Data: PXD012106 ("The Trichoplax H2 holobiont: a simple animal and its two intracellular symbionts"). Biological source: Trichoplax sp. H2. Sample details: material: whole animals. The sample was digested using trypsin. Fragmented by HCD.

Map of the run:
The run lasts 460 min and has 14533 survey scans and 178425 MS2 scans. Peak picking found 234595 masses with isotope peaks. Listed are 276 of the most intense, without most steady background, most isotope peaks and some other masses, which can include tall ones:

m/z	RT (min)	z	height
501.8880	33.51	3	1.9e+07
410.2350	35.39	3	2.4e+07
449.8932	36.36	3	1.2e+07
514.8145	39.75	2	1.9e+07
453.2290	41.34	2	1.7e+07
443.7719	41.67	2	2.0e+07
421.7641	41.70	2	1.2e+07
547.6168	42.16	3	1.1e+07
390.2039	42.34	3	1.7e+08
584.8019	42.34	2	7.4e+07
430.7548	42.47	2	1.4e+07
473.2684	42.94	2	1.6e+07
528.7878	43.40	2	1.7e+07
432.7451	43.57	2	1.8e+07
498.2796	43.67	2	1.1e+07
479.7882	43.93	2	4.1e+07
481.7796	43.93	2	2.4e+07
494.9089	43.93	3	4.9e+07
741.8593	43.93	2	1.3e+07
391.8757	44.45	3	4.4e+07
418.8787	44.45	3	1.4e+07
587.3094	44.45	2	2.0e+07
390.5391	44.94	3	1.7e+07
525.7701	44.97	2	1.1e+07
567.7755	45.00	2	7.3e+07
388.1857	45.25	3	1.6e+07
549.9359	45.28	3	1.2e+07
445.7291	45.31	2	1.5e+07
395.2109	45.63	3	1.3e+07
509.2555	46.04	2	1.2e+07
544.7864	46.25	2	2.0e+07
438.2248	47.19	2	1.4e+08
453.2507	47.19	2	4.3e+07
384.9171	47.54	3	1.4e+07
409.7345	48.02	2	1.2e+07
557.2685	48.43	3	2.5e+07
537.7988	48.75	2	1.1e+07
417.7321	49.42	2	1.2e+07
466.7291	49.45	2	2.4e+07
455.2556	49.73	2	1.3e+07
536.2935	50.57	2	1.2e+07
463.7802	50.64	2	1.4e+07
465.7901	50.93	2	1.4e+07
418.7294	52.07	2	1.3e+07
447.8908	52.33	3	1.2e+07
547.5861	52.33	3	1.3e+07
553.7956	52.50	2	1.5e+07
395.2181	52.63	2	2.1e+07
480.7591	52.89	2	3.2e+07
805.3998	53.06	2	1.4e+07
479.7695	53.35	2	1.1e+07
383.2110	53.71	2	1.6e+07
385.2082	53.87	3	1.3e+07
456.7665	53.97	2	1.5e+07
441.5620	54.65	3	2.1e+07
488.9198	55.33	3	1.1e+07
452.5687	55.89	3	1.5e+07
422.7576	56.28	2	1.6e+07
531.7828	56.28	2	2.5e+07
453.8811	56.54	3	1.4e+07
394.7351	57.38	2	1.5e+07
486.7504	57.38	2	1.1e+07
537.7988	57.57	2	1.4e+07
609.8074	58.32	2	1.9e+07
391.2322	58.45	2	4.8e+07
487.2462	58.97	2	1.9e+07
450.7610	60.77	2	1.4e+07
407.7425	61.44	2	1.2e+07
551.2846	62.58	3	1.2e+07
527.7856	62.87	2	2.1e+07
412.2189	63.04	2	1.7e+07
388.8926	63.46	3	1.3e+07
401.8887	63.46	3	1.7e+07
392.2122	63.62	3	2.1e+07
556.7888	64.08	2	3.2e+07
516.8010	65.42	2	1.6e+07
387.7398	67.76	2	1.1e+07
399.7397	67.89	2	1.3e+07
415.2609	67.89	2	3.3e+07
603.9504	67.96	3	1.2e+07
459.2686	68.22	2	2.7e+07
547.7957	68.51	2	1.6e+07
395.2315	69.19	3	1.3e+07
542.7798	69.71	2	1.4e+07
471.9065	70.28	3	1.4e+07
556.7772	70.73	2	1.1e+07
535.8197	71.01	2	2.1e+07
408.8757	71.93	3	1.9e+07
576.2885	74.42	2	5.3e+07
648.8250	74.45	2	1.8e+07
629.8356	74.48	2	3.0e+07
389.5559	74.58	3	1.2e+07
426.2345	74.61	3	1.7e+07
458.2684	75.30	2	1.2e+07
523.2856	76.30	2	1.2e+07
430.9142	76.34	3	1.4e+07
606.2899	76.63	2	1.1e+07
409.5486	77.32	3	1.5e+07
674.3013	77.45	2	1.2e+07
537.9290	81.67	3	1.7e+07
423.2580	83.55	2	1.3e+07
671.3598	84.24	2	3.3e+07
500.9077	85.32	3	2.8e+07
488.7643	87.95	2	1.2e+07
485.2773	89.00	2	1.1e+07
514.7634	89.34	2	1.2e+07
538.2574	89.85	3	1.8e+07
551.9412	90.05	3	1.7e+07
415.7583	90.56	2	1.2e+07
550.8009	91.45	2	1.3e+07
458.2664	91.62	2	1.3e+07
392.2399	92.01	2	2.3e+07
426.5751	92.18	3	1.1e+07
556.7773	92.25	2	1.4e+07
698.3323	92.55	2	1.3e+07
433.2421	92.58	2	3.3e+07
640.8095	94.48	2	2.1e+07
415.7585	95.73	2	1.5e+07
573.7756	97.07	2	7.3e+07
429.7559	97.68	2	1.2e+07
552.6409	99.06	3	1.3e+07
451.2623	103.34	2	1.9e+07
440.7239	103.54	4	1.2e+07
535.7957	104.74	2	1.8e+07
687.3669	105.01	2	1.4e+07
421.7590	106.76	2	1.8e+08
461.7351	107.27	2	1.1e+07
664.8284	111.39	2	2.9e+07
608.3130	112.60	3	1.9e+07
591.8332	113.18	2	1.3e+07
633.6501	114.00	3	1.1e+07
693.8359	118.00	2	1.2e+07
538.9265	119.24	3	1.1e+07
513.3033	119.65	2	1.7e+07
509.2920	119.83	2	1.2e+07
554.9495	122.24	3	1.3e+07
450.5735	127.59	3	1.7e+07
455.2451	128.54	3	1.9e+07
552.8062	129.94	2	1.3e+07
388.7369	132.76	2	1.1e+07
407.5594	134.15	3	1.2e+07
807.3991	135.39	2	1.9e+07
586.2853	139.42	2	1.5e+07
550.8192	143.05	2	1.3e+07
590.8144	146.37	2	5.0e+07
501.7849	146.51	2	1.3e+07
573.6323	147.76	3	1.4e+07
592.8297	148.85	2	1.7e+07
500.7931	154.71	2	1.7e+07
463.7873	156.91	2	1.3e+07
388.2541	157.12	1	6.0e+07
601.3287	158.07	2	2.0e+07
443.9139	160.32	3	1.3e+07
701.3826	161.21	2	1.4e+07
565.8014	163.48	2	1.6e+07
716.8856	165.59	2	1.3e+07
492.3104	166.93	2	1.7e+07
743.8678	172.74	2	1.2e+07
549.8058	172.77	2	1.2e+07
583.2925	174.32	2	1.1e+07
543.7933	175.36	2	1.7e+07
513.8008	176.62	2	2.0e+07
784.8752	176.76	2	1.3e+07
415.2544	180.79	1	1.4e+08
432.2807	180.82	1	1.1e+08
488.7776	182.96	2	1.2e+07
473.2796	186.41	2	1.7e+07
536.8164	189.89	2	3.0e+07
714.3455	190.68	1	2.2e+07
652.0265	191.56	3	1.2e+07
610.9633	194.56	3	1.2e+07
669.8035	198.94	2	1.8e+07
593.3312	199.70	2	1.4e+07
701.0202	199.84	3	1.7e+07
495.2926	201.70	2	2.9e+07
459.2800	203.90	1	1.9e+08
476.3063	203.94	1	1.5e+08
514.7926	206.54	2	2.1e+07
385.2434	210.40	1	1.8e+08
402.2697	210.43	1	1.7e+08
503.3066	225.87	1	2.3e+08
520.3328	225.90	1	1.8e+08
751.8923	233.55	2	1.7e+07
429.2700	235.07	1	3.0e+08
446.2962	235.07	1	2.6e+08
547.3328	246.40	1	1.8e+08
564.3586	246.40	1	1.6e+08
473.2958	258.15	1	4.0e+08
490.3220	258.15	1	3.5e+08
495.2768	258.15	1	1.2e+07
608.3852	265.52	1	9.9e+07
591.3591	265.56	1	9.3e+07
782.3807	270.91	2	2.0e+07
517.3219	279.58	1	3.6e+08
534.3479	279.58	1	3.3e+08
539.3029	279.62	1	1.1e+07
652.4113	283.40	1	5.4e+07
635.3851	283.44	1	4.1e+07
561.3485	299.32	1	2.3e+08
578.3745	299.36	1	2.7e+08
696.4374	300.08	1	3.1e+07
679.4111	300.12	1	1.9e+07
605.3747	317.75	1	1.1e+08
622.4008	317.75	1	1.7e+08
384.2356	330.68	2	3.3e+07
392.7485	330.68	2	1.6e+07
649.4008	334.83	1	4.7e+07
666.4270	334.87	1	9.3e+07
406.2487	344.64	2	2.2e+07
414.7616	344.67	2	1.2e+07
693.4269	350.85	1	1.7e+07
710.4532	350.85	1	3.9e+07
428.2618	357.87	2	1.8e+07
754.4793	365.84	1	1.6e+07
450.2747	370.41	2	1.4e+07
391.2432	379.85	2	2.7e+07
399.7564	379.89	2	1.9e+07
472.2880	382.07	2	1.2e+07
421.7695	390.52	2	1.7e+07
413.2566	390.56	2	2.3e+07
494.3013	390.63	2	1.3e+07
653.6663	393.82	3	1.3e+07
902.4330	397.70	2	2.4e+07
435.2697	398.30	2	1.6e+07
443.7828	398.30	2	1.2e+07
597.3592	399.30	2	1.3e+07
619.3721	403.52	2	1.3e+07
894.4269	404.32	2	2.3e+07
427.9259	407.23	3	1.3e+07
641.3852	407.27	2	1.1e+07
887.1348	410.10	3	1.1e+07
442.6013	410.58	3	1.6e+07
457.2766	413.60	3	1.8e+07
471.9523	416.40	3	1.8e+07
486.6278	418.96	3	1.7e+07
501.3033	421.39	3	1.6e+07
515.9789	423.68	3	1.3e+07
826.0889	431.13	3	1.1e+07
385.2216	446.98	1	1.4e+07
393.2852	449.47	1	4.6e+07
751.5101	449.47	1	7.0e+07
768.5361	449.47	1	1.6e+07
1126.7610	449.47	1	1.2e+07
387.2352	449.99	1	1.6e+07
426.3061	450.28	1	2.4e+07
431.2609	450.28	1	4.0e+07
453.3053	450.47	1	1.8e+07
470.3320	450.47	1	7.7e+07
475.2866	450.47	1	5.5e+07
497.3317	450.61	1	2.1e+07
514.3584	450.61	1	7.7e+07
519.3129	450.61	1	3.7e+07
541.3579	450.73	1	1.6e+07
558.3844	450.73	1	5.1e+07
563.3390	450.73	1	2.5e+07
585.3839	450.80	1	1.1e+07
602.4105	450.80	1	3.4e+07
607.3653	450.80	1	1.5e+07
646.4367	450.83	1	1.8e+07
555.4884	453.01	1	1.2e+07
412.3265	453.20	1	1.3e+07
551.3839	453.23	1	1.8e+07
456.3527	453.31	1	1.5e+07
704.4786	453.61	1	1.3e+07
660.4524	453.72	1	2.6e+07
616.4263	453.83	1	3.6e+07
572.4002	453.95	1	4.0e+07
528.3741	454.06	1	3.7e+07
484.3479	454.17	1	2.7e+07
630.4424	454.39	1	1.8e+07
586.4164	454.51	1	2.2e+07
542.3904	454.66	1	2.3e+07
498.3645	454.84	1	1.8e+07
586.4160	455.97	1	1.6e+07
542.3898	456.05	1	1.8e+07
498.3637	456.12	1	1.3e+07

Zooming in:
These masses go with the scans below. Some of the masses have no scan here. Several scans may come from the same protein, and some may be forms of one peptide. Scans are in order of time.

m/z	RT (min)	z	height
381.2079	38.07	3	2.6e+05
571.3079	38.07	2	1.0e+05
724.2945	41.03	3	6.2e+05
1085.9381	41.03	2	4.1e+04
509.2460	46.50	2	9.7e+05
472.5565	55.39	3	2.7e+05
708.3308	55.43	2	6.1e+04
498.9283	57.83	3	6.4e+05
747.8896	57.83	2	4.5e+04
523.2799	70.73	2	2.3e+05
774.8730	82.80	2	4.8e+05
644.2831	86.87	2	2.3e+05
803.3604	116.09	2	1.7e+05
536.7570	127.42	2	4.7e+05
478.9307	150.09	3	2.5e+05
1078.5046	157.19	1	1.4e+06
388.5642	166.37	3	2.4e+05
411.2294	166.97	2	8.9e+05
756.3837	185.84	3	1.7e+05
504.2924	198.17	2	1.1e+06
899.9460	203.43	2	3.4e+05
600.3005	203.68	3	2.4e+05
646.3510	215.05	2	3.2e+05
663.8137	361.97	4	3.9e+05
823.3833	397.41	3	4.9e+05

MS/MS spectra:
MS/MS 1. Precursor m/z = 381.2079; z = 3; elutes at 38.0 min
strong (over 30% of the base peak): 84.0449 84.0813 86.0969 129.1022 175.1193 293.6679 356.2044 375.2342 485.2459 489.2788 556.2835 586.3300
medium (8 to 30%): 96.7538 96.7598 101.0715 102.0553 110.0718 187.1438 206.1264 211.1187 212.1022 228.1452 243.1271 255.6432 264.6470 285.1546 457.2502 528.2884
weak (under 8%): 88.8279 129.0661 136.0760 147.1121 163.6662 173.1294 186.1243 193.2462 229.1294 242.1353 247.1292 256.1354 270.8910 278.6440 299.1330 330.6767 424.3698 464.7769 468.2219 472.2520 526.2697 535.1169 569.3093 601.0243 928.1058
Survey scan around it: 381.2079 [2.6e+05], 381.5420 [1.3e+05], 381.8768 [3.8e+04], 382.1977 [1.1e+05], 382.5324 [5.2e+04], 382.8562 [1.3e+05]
Fragment matches: 84.04 (E-H2O immonium), 86.10 (L/I immonium), 101.07 (Q immonium), 102.06 (E immonium), 175.12 (y1), 211.12 (b2-NH3), 212.10 (int. PN), 228.15 (b2), 243.13 (b4 2+), 278.64 (b5 2+), 285.15 (y5-NH3 2+), 293.67 (y5 2+), 299.13 (int. PNS), 356.20 (b3), 375.23 (y3), 457.25 (a4), 468.22 (b4-NH3), 472.25 (y4-NH3), 485.25 (b4), 489.28 (y4), 528.29 (a5), 556.28 (b5), 569.31 (y5-NH3), 586.33 (y5)
Best match: ARQEAPNSIR - very high, 99%

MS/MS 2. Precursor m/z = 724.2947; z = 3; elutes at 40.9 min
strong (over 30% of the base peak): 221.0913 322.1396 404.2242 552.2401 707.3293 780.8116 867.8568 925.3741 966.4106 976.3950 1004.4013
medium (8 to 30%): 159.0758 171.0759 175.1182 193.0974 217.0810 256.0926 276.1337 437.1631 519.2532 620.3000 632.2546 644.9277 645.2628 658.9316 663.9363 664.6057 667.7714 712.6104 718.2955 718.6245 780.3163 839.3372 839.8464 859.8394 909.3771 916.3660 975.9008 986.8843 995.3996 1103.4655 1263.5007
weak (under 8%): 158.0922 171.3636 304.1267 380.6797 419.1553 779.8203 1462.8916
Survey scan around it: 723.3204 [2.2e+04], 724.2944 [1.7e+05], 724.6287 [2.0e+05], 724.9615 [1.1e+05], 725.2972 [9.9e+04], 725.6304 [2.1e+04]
Fragment matches: 158.09 (y1-NH3), 159.08 (int. GT), 175.12 (y1), 193.10 (a2), 217.08 (int. TD), 221.09 (b2), 304.13 (b3-H2O), 322.14 (b3), 404.22 (y4), 419.16 (b4-H2O), 437.16 (b4), 519.25 (y5), 552.24 (y11 2+), 620.30 (y6), 632.25 (y12 2+), 667.77 (y13 2+), 707.33 (y7), 718.30 (parent-H2O 3+), 718.62 (parent-NH3 3+), 779.82 (y15-H2O 2+), 780.32 (y15-NH3 2+), 839.34 (y16 2+), 839.85 (y16 2+ iso1), 867.86 (y17 2+), 909.38 (y9), 916.37 (y18-H2O 2+), 925.37 (y18 2+), 966.41 (y10), 975.90 (y19 2+), 995.40 (y20-H2O 2+), 1004.40 (y20 2+), 1103.47 (y11), 1263.50 (y12)
Best match: YGTDGTQNAC[+57.0215]HGSDSTDSAAR - very high, 99%

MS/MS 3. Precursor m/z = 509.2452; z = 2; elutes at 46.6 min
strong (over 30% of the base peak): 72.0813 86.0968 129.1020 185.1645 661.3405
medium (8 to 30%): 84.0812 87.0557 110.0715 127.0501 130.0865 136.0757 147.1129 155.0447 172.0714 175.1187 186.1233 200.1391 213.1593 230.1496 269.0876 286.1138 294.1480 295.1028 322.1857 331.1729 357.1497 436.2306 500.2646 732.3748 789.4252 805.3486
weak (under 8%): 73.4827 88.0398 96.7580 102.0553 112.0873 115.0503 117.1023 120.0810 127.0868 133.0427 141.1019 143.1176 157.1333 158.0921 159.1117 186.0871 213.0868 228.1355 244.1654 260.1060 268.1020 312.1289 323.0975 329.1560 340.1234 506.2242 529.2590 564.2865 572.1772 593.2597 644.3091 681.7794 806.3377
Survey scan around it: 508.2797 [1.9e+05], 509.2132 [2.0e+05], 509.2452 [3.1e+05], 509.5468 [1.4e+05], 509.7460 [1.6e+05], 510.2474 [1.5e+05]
Fragment matches: 87.06 (N immonium), 112.09 (R-NH3 immonium), 120.08 (F immonium), 155.04 (b2-NH3), 158.09 (y1-NH3), 172.07 (b2), 175.12 (y1), 268.10 (b3-H2O), 269.09 (b3-NH3), 286.11 (b3), 322.19 (y2), 329.16 (a4), 331.17 (y5 2+), 340.12 (b4-NH3), 357.15 (b4), 436.23 (y3), 564.29 (y4), 644.31 (y5-NH3), 661.34 (y5), 732.37 (y6)
Best match: GNNAPQNFR - very high, 99%

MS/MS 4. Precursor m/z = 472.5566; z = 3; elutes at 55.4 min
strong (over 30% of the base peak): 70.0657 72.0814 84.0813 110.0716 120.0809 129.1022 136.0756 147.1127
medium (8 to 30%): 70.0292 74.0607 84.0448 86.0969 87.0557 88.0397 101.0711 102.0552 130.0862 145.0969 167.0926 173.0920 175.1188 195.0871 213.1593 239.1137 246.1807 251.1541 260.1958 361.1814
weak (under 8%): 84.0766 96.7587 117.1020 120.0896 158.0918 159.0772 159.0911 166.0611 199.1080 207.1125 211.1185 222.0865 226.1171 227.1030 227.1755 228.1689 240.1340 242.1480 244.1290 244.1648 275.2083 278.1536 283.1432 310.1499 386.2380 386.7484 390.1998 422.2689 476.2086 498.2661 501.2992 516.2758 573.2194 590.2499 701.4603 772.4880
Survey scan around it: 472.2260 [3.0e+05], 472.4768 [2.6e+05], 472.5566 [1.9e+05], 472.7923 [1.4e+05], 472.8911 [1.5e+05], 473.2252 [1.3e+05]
Fragment matches: 72.08 (V immonium), 84.04 (E-H2O immonium), 84.08 (K-NH3 immonium), 87.06 (N immonium), 88.04 (D immonium), 102.06 (E immonium), 120.08 (F immonium), 136.08 (Y immonium), 158.09 (y1-NH3), 175.12 (y1), 199.11 (b2-NH3), 361.18 (y3), 476.21 (y4), 498.27 (b5-H2O), 516.28 (b5), 573.22 (y5-NH3), 590.25 (y5)
Best match: KSNSVYFNDGER - high, 90%

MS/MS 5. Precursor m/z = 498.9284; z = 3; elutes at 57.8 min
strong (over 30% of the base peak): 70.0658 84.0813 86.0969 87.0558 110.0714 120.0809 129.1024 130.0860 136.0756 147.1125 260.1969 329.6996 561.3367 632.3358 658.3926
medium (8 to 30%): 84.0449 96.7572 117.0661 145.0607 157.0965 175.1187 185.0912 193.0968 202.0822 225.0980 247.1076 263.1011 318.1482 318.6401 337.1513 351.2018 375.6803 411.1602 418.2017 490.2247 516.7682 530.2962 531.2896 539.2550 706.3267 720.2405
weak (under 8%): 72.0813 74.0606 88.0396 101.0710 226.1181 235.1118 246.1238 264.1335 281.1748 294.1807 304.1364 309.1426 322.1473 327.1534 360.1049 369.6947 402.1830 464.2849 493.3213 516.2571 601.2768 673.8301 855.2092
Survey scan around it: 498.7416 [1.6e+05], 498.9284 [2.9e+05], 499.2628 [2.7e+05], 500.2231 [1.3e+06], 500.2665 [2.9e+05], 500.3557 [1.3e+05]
Fragment matches: 70.07 (P immonium), 74.06 (y1 2+), 84.08 (K-NH3 immonium), 86.10 (L/I immonium), 87.06 (N immonium), 88.04 (D immonium), 110.07 (H immonium), 120.08 (F immonium), 129.10 (y1-H2O), 130.09 (y1-NH3), 147.11 (y1), 157.10 (a2), 185.09 (b2), 225.10 (int. HS), 281.17 (y5 2+), 294.18 (y2), 304.14 (b3-H2O), 322.15 (b3), 329.70 (y6 2+), 351.20 (y3), 411.16 (int. HSAD), 464.28 (y4), 561.34 (y5), 658.39 (y6)
Best match: SPHSADKNPPIGFK - very high, 99%
Probable second peptide in the scan: SGGYTLQDR [z=2] - 145.06 (b2), 175.12 (y1), 202.08 (b3), 418.20 (y3), 531.29 (y4), 632.34 (y5)

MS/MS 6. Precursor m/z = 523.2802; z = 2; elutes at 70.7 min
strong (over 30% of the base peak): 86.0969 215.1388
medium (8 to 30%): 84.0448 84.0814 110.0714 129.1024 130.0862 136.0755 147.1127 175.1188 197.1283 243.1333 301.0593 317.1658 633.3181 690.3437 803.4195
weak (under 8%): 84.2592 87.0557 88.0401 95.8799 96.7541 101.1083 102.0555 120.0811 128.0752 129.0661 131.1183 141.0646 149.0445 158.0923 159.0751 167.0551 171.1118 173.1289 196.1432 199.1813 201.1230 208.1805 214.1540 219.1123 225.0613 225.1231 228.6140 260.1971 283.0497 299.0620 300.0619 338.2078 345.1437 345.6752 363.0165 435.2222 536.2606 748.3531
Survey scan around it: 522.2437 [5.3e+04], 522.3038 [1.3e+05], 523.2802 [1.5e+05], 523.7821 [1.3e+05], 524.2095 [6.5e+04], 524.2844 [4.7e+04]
Fragment matches: 84.04 (E-H2O immonium), 84.08 (K-NH3 immonium), 86.10 (L/I immonium), 87.06 (N immonium), 101.11 (K immonium), 102.06 (a1), 129.10 (y1-H2O), 130.09 (y1-NH3), 147.11 (y1), 171.11 (int. LG), 215.14 (a2), 225.12 (b2-H2O), 243.13 (b2), 317.17 (y6 2+), 338.21 (b3-H2O), 345.68 (y7 2+), 435.22 (y4), 536.26 (y5), 633.32 (y6), 690.34 (y7), 803.42 (y8)
Best match: ELLGPTNSSK - very high, 99%

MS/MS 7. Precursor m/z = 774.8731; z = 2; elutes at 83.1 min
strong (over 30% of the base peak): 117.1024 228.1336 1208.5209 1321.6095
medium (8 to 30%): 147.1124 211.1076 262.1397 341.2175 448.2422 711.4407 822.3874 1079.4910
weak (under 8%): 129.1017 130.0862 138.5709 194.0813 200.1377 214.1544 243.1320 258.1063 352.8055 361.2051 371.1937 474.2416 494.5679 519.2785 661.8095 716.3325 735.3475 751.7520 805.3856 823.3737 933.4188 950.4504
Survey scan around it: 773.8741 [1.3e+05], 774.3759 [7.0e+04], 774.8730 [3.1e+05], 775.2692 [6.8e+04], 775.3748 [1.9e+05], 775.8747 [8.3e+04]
Fragment matches: 129.10 (y1-H2O), 130.09 (y1-NH3), 147.11 (y1), 200.14 (a2), 211.11 (b2-NH3), 228.13 (b2), 243.13 (int. LE), 258.11 (int. EQ), 262.14 (y2), 341.22 (b3), 361.21 (y3), 371.19 (int. QLE), 448.24 (y4), 519.28 (y5), 716.33 (y13-H2O 2+), 735.35 (y7), 822.39 (y8), 933.42 (y9-NH3), 950.45 (y9), 1079.49 (y10), 1208.52 (y11), 1321.61 (y12)
Best match: VQLEEQSSEASVDK - very high, 99%

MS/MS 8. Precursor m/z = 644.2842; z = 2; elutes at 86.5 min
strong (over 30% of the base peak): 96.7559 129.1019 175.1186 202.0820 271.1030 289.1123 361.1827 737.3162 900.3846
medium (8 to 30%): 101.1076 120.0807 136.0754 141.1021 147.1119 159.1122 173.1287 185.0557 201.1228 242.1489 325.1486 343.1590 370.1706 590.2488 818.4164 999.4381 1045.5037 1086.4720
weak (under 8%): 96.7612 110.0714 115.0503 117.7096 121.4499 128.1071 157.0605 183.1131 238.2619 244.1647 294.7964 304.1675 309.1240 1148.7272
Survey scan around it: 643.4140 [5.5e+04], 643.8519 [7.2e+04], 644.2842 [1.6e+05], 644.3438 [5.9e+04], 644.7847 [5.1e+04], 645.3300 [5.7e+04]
Compared with scan 4, this peptide measures about 128.09 Da lighter. The peaks in common include scan 4's y1, y3 and y5.
Fragment matches: 120.08 (F immonium), 136.08 (Y immonium), 175.12 (y1), 185.06 (b2-NH3), 202.08 (b2), 271.10 (b3-H2O), 289.11 (b3), 304.17 (y2), 361.18 (y3), 370.17 (b4-H2O), 590.25 (y5), 737.32 (y6), 900.38 (y7), 999.44 (y8), 1086.47 (y9)
Best match: SNSVYFNDGER - very high, 99%

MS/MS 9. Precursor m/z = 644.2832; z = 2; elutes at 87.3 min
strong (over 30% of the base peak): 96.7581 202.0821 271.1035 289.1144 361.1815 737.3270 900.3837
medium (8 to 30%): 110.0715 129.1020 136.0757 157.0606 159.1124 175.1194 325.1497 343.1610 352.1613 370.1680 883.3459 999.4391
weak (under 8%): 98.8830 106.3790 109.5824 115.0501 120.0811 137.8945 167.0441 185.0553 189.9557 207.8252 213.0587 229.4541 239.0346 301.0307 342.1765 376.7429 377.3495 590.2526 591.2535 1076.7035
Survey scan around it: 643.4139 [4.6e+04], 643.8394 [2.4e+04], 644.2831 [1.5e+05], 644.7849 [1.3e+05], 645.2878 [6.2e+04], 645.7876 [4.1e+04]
The same precursor as scan 8. Recurring here: scan 8's b2, b3, y1, y3, y5, y6, y7 and y8.
Fragment matches: 120.08 (F immonium), 136.08 (Y immonium), 175.12 (y1), 185.06 (b2-NH3), 202.08 (b2), 271.10 (b3-H2O), 289.11 (b3), 361.18 (y3), 370.17 (b4-H2O), 590.25 (y5), 737.33 (y6), 883.35 (y7-NH3), 900.38 (y7), 999.44 (y8)
Best match: SNSVYFNDGER - very high, 99%

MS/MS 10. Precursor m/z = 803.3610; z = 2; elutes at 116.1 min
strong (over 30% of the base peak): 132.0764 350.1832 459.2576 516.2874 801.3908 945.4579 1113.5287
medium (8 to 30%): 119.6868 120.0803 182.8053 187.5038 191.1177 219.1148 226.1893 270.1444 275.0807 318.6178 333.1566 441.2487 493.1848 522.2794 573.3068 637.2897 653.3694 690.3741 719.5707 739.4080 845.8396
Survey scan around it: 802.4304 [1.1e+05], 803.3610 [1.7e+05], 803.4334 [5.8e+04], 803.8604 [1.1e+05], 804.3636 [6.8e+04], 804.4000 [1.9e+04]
Fragment matches: 120.08 (F immonium), 801.39 (y5), 1113.53 (y8-NH3)
Best match: M[+15.9949]QAETEVRYC[+57.0215]FR - low, 60%

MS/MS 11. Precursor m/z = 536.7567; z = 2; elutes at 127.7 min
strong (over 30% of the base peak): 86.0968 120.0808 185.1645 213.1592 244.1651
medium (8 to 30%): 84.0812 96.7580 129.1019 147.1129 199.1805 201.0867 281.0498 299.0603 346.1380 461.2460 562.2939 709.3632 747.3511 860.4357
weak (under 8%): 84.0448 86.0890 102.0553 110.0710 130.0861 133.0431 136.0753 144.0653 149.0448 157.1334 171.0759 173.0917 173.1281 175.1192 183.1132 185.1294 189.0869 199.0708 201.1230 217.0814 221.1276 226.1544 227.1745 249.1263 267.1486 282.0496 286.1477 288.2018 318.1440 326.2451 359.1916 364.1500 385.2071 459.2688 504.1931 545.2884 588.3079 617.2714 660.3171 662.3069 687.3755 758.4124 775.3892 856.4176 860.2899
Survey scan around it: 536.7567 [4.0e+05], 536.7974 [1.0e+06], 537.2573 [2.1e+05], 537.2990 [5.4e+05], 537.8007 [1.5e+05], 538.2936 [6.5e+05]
Fragment matches: 84.04 (Q-NH3 immonium), 120.08 (F immonium), 175.12 (y1), 189.09 (a2), 199.07 (b2-H2O), 217.08 (b2), 286.15 (y2-NH3), 346.14 (b3-H2O), 364.15 (b3), 461.25 (y4), 562.29 (y5), 709.36 (y6)
Best match: DTFFTSAQR - very high, 99%
Probable second peptide in the scan: VLISDSVDPK [z=2] - 147.11 (y1), 213.16 (b2), 244.17 (y2), 326.25 (b3), 359.19 (y3), 545.29 (y5), 660.32 (y6), 747.35 (y7), 860.44 (y8)

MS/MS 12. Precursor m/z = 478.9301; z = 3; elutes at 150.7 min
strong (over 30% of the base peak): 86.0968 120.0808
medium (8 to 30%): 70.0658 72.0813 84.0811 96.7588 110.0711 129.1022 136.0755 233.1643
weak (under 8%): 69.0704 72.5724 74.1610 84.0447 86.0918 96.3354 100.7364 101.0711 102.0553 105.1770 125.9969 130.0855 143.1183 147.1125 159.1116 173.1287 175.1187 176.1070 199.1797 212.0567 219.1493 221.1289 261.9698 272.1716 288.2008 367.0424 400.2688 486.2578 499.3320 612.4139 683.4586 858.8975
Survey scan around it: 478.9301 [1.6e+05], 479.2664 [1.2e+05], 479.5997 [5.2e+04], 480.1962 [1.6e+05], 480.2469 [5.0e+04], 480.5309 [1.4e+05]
Fragment matches: 70.07 (P immonium), 72.08 (V immonium), 84.04 (E-H2O immonium), 84.08 (K-NH3 immonium), 86.10 (L/I immonium), 102.06 (E immonium), 120.08 (F immonium), 175.12 (y1), 221.13 (a2), 272.17 (y2), 400.27 (y3), 499.33 (y4), 612.41 (y5), 683.46 (y6)
Best match: FTEC[+57.0215]TLAIVKPR - very high, 99%

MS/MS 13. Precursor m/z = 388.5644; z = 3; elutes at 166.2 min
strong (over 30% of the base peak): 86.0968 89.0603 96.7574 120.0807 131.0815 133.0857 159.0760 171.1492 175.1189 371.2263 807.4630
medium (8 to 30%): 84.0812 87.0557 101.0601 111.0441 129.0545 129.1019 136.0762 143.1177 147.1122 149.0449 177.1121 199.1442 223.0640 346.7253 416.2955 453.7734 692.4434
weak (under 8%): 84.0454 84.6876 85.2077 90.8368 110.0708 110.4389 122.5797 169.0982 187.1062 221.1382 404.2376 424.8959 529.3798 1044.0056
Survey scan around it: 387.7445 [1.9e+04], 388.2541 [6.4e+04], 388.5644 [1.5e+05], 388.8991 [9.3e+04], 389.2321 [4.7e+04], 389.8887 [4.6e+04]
Fragment matches: 84.08 (K-NH3 immonium), 86.10 (L/I immonium), 131.08 (a2), 136.08 (Y immonium), 159.08 (b2), 171.15 (int. VV-CO), 175.12 (y1), 199.14 (int. VV), 346.73 (y5 2+), 404.24 (y6 2+), 416.30 (y3), 453.77 (y7 2+), 529.38 (y4), 692.44 (y5), 807.46 (y6)
Best match: SAVVDYILKR - very high, 99%

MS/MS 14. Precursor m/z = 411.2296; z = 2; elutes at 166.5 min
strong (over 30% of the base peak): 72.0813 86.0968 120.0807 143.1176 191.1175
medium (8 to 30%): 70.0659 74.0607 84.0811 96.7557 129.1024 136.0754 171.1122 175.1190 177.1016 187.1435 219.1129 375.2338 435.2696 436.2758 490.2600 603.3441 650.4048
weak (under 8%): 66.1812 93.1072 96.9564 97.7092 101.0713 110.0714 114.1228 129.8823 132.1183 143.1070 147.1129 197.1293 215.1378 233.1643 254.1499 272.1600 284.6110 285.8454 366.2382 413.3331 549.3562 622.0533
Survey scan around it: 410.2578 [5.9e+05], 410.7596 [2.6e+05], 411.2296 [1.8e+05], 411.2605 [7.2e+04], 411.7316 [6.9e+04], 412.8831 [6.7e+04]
Fragment matches: 86.10 (L/I immonium), 120.08 (F immonium), 175.12 (y1), 191.12 (a2), 219.11 (b2), 375.23 (y3), 490.26 (y4), 603.34 (y5)
Best match: AFLDSLR - high, 85%

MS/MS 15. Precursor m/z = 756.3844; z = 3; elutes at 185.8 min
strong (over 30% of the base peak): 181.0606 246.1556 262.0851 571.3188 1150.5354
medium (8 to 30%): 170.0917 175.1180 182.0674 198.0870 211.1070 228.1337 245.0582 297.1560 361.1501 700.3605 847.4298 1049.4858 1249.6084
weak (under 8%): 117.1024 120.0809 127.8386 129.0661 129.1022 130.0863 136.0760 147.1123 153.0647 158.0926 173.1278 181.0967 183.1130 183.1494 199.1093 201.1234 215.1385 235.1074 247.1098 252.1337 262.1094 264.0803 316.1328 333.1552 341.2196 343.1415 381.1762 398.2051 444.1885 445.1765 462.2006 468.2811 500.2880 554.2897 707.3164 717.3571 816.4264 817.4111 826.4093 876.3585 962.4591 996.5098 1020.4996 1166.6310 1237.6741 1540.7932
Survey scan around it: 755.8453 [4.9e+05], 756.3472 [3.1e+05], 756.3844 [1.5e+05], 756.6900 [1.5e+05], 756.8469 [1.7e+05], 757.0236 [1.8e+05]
Compared with scan 7, this peptide measures about 718.40 Da heavier. Shared peaks include that scan's b2, b3 and y1. Shifted by that mass: that scan's y4 to 1166.63 (y10 here), y5 to 1237.67 (y11 here), y8 to 1540.79 (y14 here).
Fragment matches: 129.10 (y1-H2O), 130.09 (y1-NH3), 136.08 (Y immonium), 147.11 (y1), 211.11 (b2-NH3), 228.13 (b2), 341.22 (b3), 826.41 (y15-NH3 2+), 1020.50 (y18 2+), 1166.63 (y10), 1237.67 (y11), 1540.79 (y14)
Best match: VQLEEQSSEASVDKVTNYIK - high, 90%
Probable second peptide in the scan: NM[+15.9949]VTSDFEPLDAR [z=2] - 175.12 (y1), 246.16 (y2), 262.09 (b2), 361.15 (b3), 462.20 (b4), 571.32 (y5), 700.36 (y6), 847.43 (y7), 962.46 (y8), 1049.49 (y9), 1150.54 (y10), 1249.61 (y11)

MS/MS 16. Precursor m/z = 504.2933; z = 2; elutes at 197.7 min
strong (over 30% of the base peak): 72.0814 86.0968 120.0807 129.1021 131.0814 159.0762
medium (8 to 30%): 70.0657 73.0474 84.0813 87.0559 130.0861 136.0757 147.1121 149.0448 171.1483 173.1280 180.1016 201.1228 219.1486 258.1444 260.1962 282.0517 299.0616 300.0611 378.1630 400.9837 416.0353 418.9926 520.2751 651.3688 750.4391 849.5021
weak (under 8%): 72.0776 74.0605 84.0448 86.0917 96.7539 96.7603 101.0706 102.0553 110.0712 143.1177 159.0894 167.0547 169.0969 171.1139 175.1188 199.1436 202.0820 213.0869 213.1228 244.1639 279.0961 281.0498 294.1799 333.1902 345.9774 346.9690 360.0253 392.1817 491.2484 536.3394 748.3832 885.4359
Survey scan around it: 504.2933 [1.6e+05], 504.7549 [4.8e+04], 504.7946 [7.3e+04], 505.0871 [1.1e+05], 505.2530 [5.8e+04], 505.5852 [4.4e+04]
Against scan 13, the neutral mass is about 156.10 Da lighter. Shared peaks include that scan's b2. Moved by the same mass: that scan's y3 to 260.20 (y2 here), y5 to 536.34 (y4 here), y6 to 651.37 (y5 here).
Fragment matches: 72.08 (V immonium), 84.08 (K-NH3 immonium), 86.10 (L/I immonium), 129.10 (y1-H2O), 130.09 (y1-NH3), 131.08 (a2), 136.08 (Y immonium), 143.12 (int. AV-CO), 147.11 (y1), 159.08 (b2), 171.11 (int. AV), 171.15 (int. VV-CO), 199.14 (int. VV), 258.14 (b3), 260.20 (y2), 279.10 (int. DY), 378.16 (int. VDY), 392.18 (int. DYI), 491.25 (int. VDYI), 536.34 (y4), 651.37 (y5), 748.38 (b7), 750.44 (y6), 849.50 (y7)
Best match: SAVVDYILK - very high, 99%

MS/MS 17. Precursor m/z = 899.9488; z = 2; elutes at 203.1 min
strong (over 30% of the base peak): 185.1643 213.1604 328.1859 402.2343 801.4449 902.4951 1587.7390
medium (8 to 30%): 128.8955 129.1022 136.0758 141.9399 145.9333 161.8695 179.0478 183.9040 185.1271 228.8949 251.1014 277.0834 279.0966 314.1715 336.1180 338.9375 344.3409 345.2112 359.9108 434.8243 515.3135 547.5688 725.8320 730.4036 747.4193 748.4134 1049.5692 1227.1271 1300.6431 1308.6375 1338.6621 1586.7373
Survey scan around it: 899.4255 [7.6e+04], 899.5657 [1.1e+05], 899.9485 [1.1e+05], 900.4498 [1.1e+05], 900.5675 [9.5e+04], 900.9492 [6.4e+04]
Fragment matches: 129.10 (y1-H2O), 136.08 (Y immonium), 185.16 (a2), 213.16 (b2), 251.10 (int. DY-CO), 279.10 (int. DY), 328.19 (b3), 336.12 (int. DYG), 345.21 (y3), 402.23 (y4), 515.31 (y5), 730.40 (y7), 801.44 (y8), 902.50 (y9), 1049.57 (y10), 1308.64 (y13), 1586.74 (y15)
Best match: IVDYGDSFTASQLGPTK - very high, 99%

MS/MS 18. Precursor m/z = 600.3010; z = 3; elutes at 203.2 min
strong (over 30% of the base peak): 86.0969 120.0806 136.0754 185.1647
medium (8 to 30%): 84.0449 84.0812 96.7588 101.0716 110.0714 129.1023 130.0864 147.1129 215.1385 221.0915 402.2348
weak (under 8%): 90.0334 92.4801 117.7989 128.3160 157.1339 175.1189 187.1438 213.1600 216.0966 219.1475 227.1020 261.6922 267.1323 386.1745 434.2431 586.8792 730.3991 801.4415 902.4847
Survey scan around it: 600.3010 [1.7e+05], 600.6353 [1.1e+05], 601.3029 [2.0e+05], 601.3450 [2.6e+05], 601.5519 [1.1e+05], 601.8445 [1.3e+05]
Same neutral mass as scan 17, in a different charge state and at about the same time. Recurring here: scan 17's b2, y4, y7, y8 and y9.
Fragment matches: 84.04 (Q-NH3 immonium), 84.08 (K-NH3 immonium), 86.10 (L/I immonium), 101.07 (Q immonium), 120.08 (F immonium), 129.10 (y1-H2O), 130.09 (y1-NH3), 136.08 (Y immonium), 147.11 (y1), 185.16 (a2), 213.16 (b2), 216.10 (int. SQ), 221.09 (int. YG), 402.23 (y4), 730.40 (y7), 801.44 (y8), 902.48 (y9)
Best match: IVDYGDSFTASQLGPTK - high, 90%

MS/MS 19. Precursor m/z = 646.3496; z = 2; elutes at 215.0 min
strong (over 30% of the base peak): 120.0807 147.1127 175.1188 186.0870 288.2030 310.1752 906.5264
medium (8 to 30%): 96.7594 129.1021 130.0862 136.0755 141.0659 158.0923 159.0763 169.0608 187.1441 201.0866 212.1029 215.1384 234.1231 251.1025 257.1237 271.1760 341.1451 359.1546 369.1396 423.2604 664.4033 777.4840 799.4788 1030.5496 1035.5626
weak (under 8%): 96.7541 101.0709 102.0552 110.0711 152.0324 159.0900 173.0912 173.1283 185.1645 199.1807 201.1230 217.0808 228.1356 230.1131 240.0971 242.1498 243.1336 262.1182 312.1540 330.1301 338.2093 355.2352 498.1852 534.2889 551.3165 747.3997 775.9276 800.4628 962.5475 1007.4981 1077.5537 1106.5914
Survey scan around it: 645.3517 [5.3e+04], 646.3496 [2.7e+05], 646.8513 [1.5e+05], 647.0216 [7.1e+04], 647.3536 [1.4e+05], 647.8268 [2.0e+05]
Fragment matches: 101.07 (Q immonium), 102.06 (E immonium), 129.10 (y1-H2O), 130.09 (y1-NH3), 136.08 (Y immonium), 147.11 (y1), 158.09 (a2), 169.06 (b2-NH3), 173.09 (int. AE-CO), 186.09 (b2), 201.09 (int. AE), 215.14 (int. EL-CO), 240.10 (b3-NH3), 242.15 (int. LQ), 243.13 (int. EL), 257.12 (b3), 310.18 (y2), 330.13 (int. AEE), 355.24 (int. LLQ), 369.14 (b4-NH3), 423.26 (y3), 498.19 (b5-NH3), 534.29 (y4-NH3), 551.32 (y4), 664.40 (y5), 777.48 (y6), 906.53 (y7), 1035.56 (y8)
Best match: ANAEELLQIYK - very high, 99%

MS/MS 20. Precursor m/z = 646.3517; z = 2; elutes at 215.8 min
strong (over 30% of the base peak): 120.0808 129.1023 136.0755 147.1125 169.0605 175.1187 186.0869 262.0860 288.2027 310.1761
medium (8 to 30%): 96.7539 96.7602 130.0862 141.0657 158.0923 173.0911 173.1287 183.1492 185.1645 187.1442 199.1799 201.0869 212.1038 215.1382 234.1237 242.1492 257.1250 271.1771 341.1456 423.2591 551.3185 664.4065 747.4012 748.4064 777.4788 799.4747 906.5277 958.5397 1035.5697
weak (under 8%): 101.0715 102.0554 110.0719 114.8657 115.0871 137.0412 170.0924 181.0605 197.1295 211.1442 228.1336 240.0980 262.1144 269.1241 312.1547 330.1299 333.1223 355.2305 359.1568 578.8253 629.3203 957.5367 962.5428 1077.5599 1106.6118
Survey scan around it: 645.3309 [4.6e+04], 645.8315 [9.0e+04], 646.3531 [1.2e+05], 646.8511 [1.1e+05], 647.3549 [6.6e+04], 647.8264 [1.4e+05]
Same precursor as scan 19. The peaks in common include that scan's y1, y2, y3, y4, y5, y6, y7 and y8.
Fragment matches: 101.07 (Q immonium), 102.06 (E immonium), 129.10 (y1-H2O), 130.09 (y1-NH3), 136.08 (Y immonium), 147.11 (y1), 158.09 (a2), 169.06 (b2-NH3), 186.09 (b2), 240.10 (b3-NH3), 257.13 (b3), 310.18 (y2), 330.13 (int. AEE), 355.23 (int. LLQ), 423.26 (y3), 551.32 (y4), 664.41 (y5), 777.48 (y6), 906.53 (y7), 1035.57 (y8), 1106.61 (y9)
Best match: ANAEELLQIYK - high, 90%

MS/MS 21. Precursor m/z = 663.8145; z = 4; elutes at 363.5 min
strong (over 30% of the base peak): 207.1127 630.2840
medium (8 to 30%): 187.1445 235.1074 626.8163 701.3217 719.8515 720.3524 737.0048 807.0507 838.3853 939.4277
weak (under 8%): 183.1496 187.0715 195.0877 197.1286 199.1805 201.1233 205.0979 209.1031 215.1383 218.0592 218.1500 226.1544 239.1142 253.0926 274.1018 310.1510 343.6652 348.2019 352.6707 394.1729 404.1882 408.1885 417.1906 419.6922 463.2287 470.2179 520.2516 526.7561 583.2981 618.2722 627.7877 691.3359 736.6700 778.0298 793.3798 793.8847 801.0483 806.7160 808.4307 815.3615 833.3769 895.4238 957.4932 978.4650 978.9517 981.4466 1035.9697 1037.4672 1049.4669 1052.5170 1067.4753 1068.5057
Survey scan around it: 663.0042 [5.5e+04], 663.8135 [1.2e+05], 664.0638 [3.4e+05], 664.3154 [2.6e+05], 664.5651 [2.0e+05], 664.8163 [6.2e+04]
Fragment matches: 187.07 (int. GE), 187.14 (int. LT-CO), 197.13 (int. LT-H2O), 201.12 (int. SL), 205.10 (int. FG), 207.11 (a2), 209.10 (int. HA), 215.14 (int. LT), 235.11 (b2), 239.11 (int. TH), 253.09 (int. HD), 274.10 (int. GES), 310.15 (int. THA), 348.20 (int. PLH), 404.19 (y3), 419.69 (y7 2+), 463.23 (int. PLHD), 470.22 (y8 2+), 520.25 (int. PLHDG), 526.76 (y9 2+), 583.30 (y10 2+), 626.82 (y11 2+), 630.28 (y5), 691.34 (y12 2+), 701.32 (y6), 719.85 (y13 2+), 720.35 (y13 2+ iso1), 736.67 (y20 3+), 737.00 (y20 3+ iso1), 793.38 (y14 2+), 793.88 (y14 2+ iso1), 806.72 (y22 3+), 807.05 (y22 3+ iso1), 838.39 (y7), 939.43 (y8), 978.47 (y18 2+), 1035.97 (y19 2+), 1049.47 (b10-H2O), 1052.52 (y9), 1067.48 (b10)
Best match: SFPLHDGPSEFGESLLTHAPENDR - very high, 99%

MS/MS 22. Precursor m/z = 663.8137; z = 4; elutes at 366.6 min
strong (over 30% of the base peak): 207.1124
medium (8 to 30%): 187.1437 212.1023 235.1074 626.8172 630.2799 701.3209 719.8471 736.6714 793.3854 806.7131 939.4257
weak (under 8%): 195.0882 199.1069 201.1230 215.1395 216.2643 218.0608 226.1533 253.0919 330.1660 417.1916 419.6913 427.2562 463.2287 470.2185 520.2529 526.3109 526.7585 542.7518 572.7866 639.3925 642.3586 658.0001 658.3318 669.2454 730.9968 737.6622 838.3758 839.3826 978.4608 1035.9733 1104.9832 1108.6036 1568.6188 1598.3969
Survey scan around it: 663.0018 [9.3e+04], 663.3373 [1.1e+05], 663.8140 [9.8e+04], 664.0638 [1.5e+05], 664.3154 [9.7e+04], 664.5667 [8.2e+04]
Same precursor as scan 21, but 3 min later. Recurring here: that scan's y9 2+, y11 2+, y13 2+, y14 2+, y18 2+, y19 2+, y20 3+ and y22 3+.
Fragment matches: 187.14 (int. LT-CO), 201.12 (int. SL), 207.11 (a2), 215.14 (int. LT), 235.11 (b2), 253.09 (int. HD), 330.17 (int. ESL), 419.69 (y7 2+), 463.23 (int. PLHD), 470.22 (y8 2+), 520.25 (int. PLHDG), 526.76 (y9 2+), 626.82 (y11 2+), 630.28 (y5), 701.32 (y6), 719.85 (y13 2+), 736.67 (y20 3+), 793.39 (y14 2+), 806.71 (y22 3+), 838.38 (y7), 839.38 (y7 iso1), 939.43 (y8), 978.46 (y18 2+), 1035.97 (y19 2+)
Best match: SFPLHDGPSEFGESLLTHAPENDR - very high, 99%

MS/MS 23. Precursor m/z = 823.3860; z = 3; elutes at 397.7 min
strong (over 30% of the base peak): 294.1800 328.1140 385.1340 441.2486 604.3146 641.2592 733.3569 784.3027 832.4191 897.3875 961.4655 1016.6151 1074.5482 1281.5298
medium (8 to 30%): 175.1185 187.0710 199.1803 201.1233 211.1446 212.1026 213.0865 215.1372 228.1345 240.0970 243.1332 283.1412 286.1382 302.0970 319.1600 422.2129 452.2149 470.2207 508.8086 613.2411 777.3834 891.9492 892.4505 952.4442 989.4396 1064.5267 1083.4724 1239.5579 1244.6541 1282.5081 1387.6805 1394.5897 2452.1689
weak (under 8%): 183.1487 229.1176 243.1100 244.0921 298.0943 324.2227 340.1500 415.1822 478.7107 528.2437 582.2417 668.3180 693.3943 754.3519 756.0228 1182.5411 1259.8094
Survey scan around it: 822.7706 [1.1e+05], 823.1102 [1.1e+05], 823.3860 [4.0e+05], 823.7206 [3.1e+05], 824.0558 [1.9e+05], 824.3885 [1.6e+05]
Fragment matches: 183.15 (int. LP-CO), 201.12 (int. DL-CO), 211.14 (int. LP), 213.09 (int. PD), 215.14 (int. LE-CO), 229.12 (int. DL), 243.13 (int. LE), 286.14 (int. DGL), 294.18 (y2), 298.09 (int. HC[+57.0215]), 328.11 (int. PDD), 385.13 (int. PDDG), 422.21 (b4), 441.25 (y3), 582.24 (b5), 604.31 (y4), 641.26 (b12 2+), 733.36 (y5), 754.35 (b14 2+), 777.38 (y13-H2O 2+), 784.30 (b7), 832.42 (y6), 897.39 (b8), 961.47 (y7), 1074.55 (y8), 1244.65 (y10), 1281.53 (b12), 1394.59 (b13)
Best match: NAVHC[+57.0215]SDLPDDGLLEVEYFFK - very high, 99%

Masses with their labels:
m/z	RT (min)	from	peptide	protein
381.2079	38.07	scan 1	ARQEAPNSIR	DM10 domain-containing protein (B3RIX3)
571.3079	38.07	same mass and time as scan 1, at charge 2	ARQEAPNSIR	DM10 domain-containing protein (B3RIX3)
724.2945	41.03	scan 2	YGTDGTQNAC[+57.0215]HGSDSTDSAAR	DM10 domain-containing protein (B3RIX3)
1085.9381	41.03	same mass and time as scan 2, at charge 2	YGTDGTQNAC[+57.0215]HGSDSTDSAAR	DM10 domain-containing protein (B3RIX3)
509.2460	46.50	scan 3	GNNAPQNFR	DM10 domain-containing protein (B3RIX3)
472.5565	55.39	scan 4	KSNSVYFNDGER	Anoctamin (B3RRJ5)
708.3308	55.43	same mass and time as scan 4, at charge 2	KSNSVYFNDGER	Anoctamin (B3RRJ5)
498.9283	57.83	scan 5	SPHSADKNPPIGFK	Anoctamin (B3RRJ5)
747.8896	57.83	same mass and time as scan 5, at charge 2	SPHSADKNPPIGFK	Anoctamin (B3RRJ5)
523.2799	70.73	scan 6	ELLGPTNSSK	DM10 domain-containing protein (B3RIX3)
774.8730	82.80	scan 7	VQLEEQSSEASVDK	Anoctamin (B3RRJ5)
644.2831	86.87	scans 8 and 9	SNSVYFNDGER	Anoctamin (B3RRJ5)
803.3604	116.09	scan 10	M[+15.9949]QAETEVRYC[+57.0215]FR (uncertain)	DM10 domain-containing protein (B3RIX3), if the peptide is right
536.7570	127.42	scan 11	DTFFTSAQR	Anoctamin (B3RRJ5)
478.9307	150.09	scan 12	FTEC[+57.0215]TLAIVKPR	DM10 domain-containing protein (B3RIX3)
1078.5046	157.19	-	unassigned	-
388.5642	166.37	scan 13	SAVVDYILKR	Anoctamin (B3RRJ5)
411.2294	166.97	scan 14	AFLDSLR	Anoctamin (B3RRJ5)
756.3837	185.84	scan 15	VQLEEQSSEASVDKVTNYIK	Anoctamin (B3RRJ5)
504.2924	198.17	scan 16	SAVVDYILK	Anoctamin (B3RRJ5)
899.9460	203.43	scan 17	IVDYGDSFTASQLGPTK	DM10 domain-containing protein (B3RIX3)
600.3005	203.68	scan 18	IVDYGDSFTASQLGPTK	DM10 domain-containing protein (B3RIX3)
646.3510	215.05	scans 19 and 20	ANAEELLQIYK	DM10 domain-containing protein (B3RIX3)
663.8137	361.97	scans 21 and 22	SFPLHDGPSEFGESLLTHAPENDR	Anoctamin (B3RRJ5)
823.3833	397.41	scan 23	NAVHC[+57.0215]SDLPDDGLLEVEYFFK	DM10 domain-containing protein (B3RIX3)

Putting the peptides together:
- Scans 1, 2, 3, 6, 12, 17, 18, 19, 20 and 23: 8 peptides of DM10 domain-containing protein (TRIADDRAFT_51403, B3RIX3, Trichoplax adhaerens). These scans cover residues 77-93, 191-210, 213-233, 252-263, 295-305, 330-338 and 368-388 of its 392 residues. Scan 10 may belong here too.
- Scans 4, 5, 7, 8, 9, 11, 13, 14, 15, 16, 21 and 22: 10 peptides of Anoctamin (TRIADDRAFT_54261, B3RRJ5, Trichoplax adhaerens). These scans cover residues 28-41, 90-101, 127-133, 138-157, 236-254 and 279-302 of its 900 residues.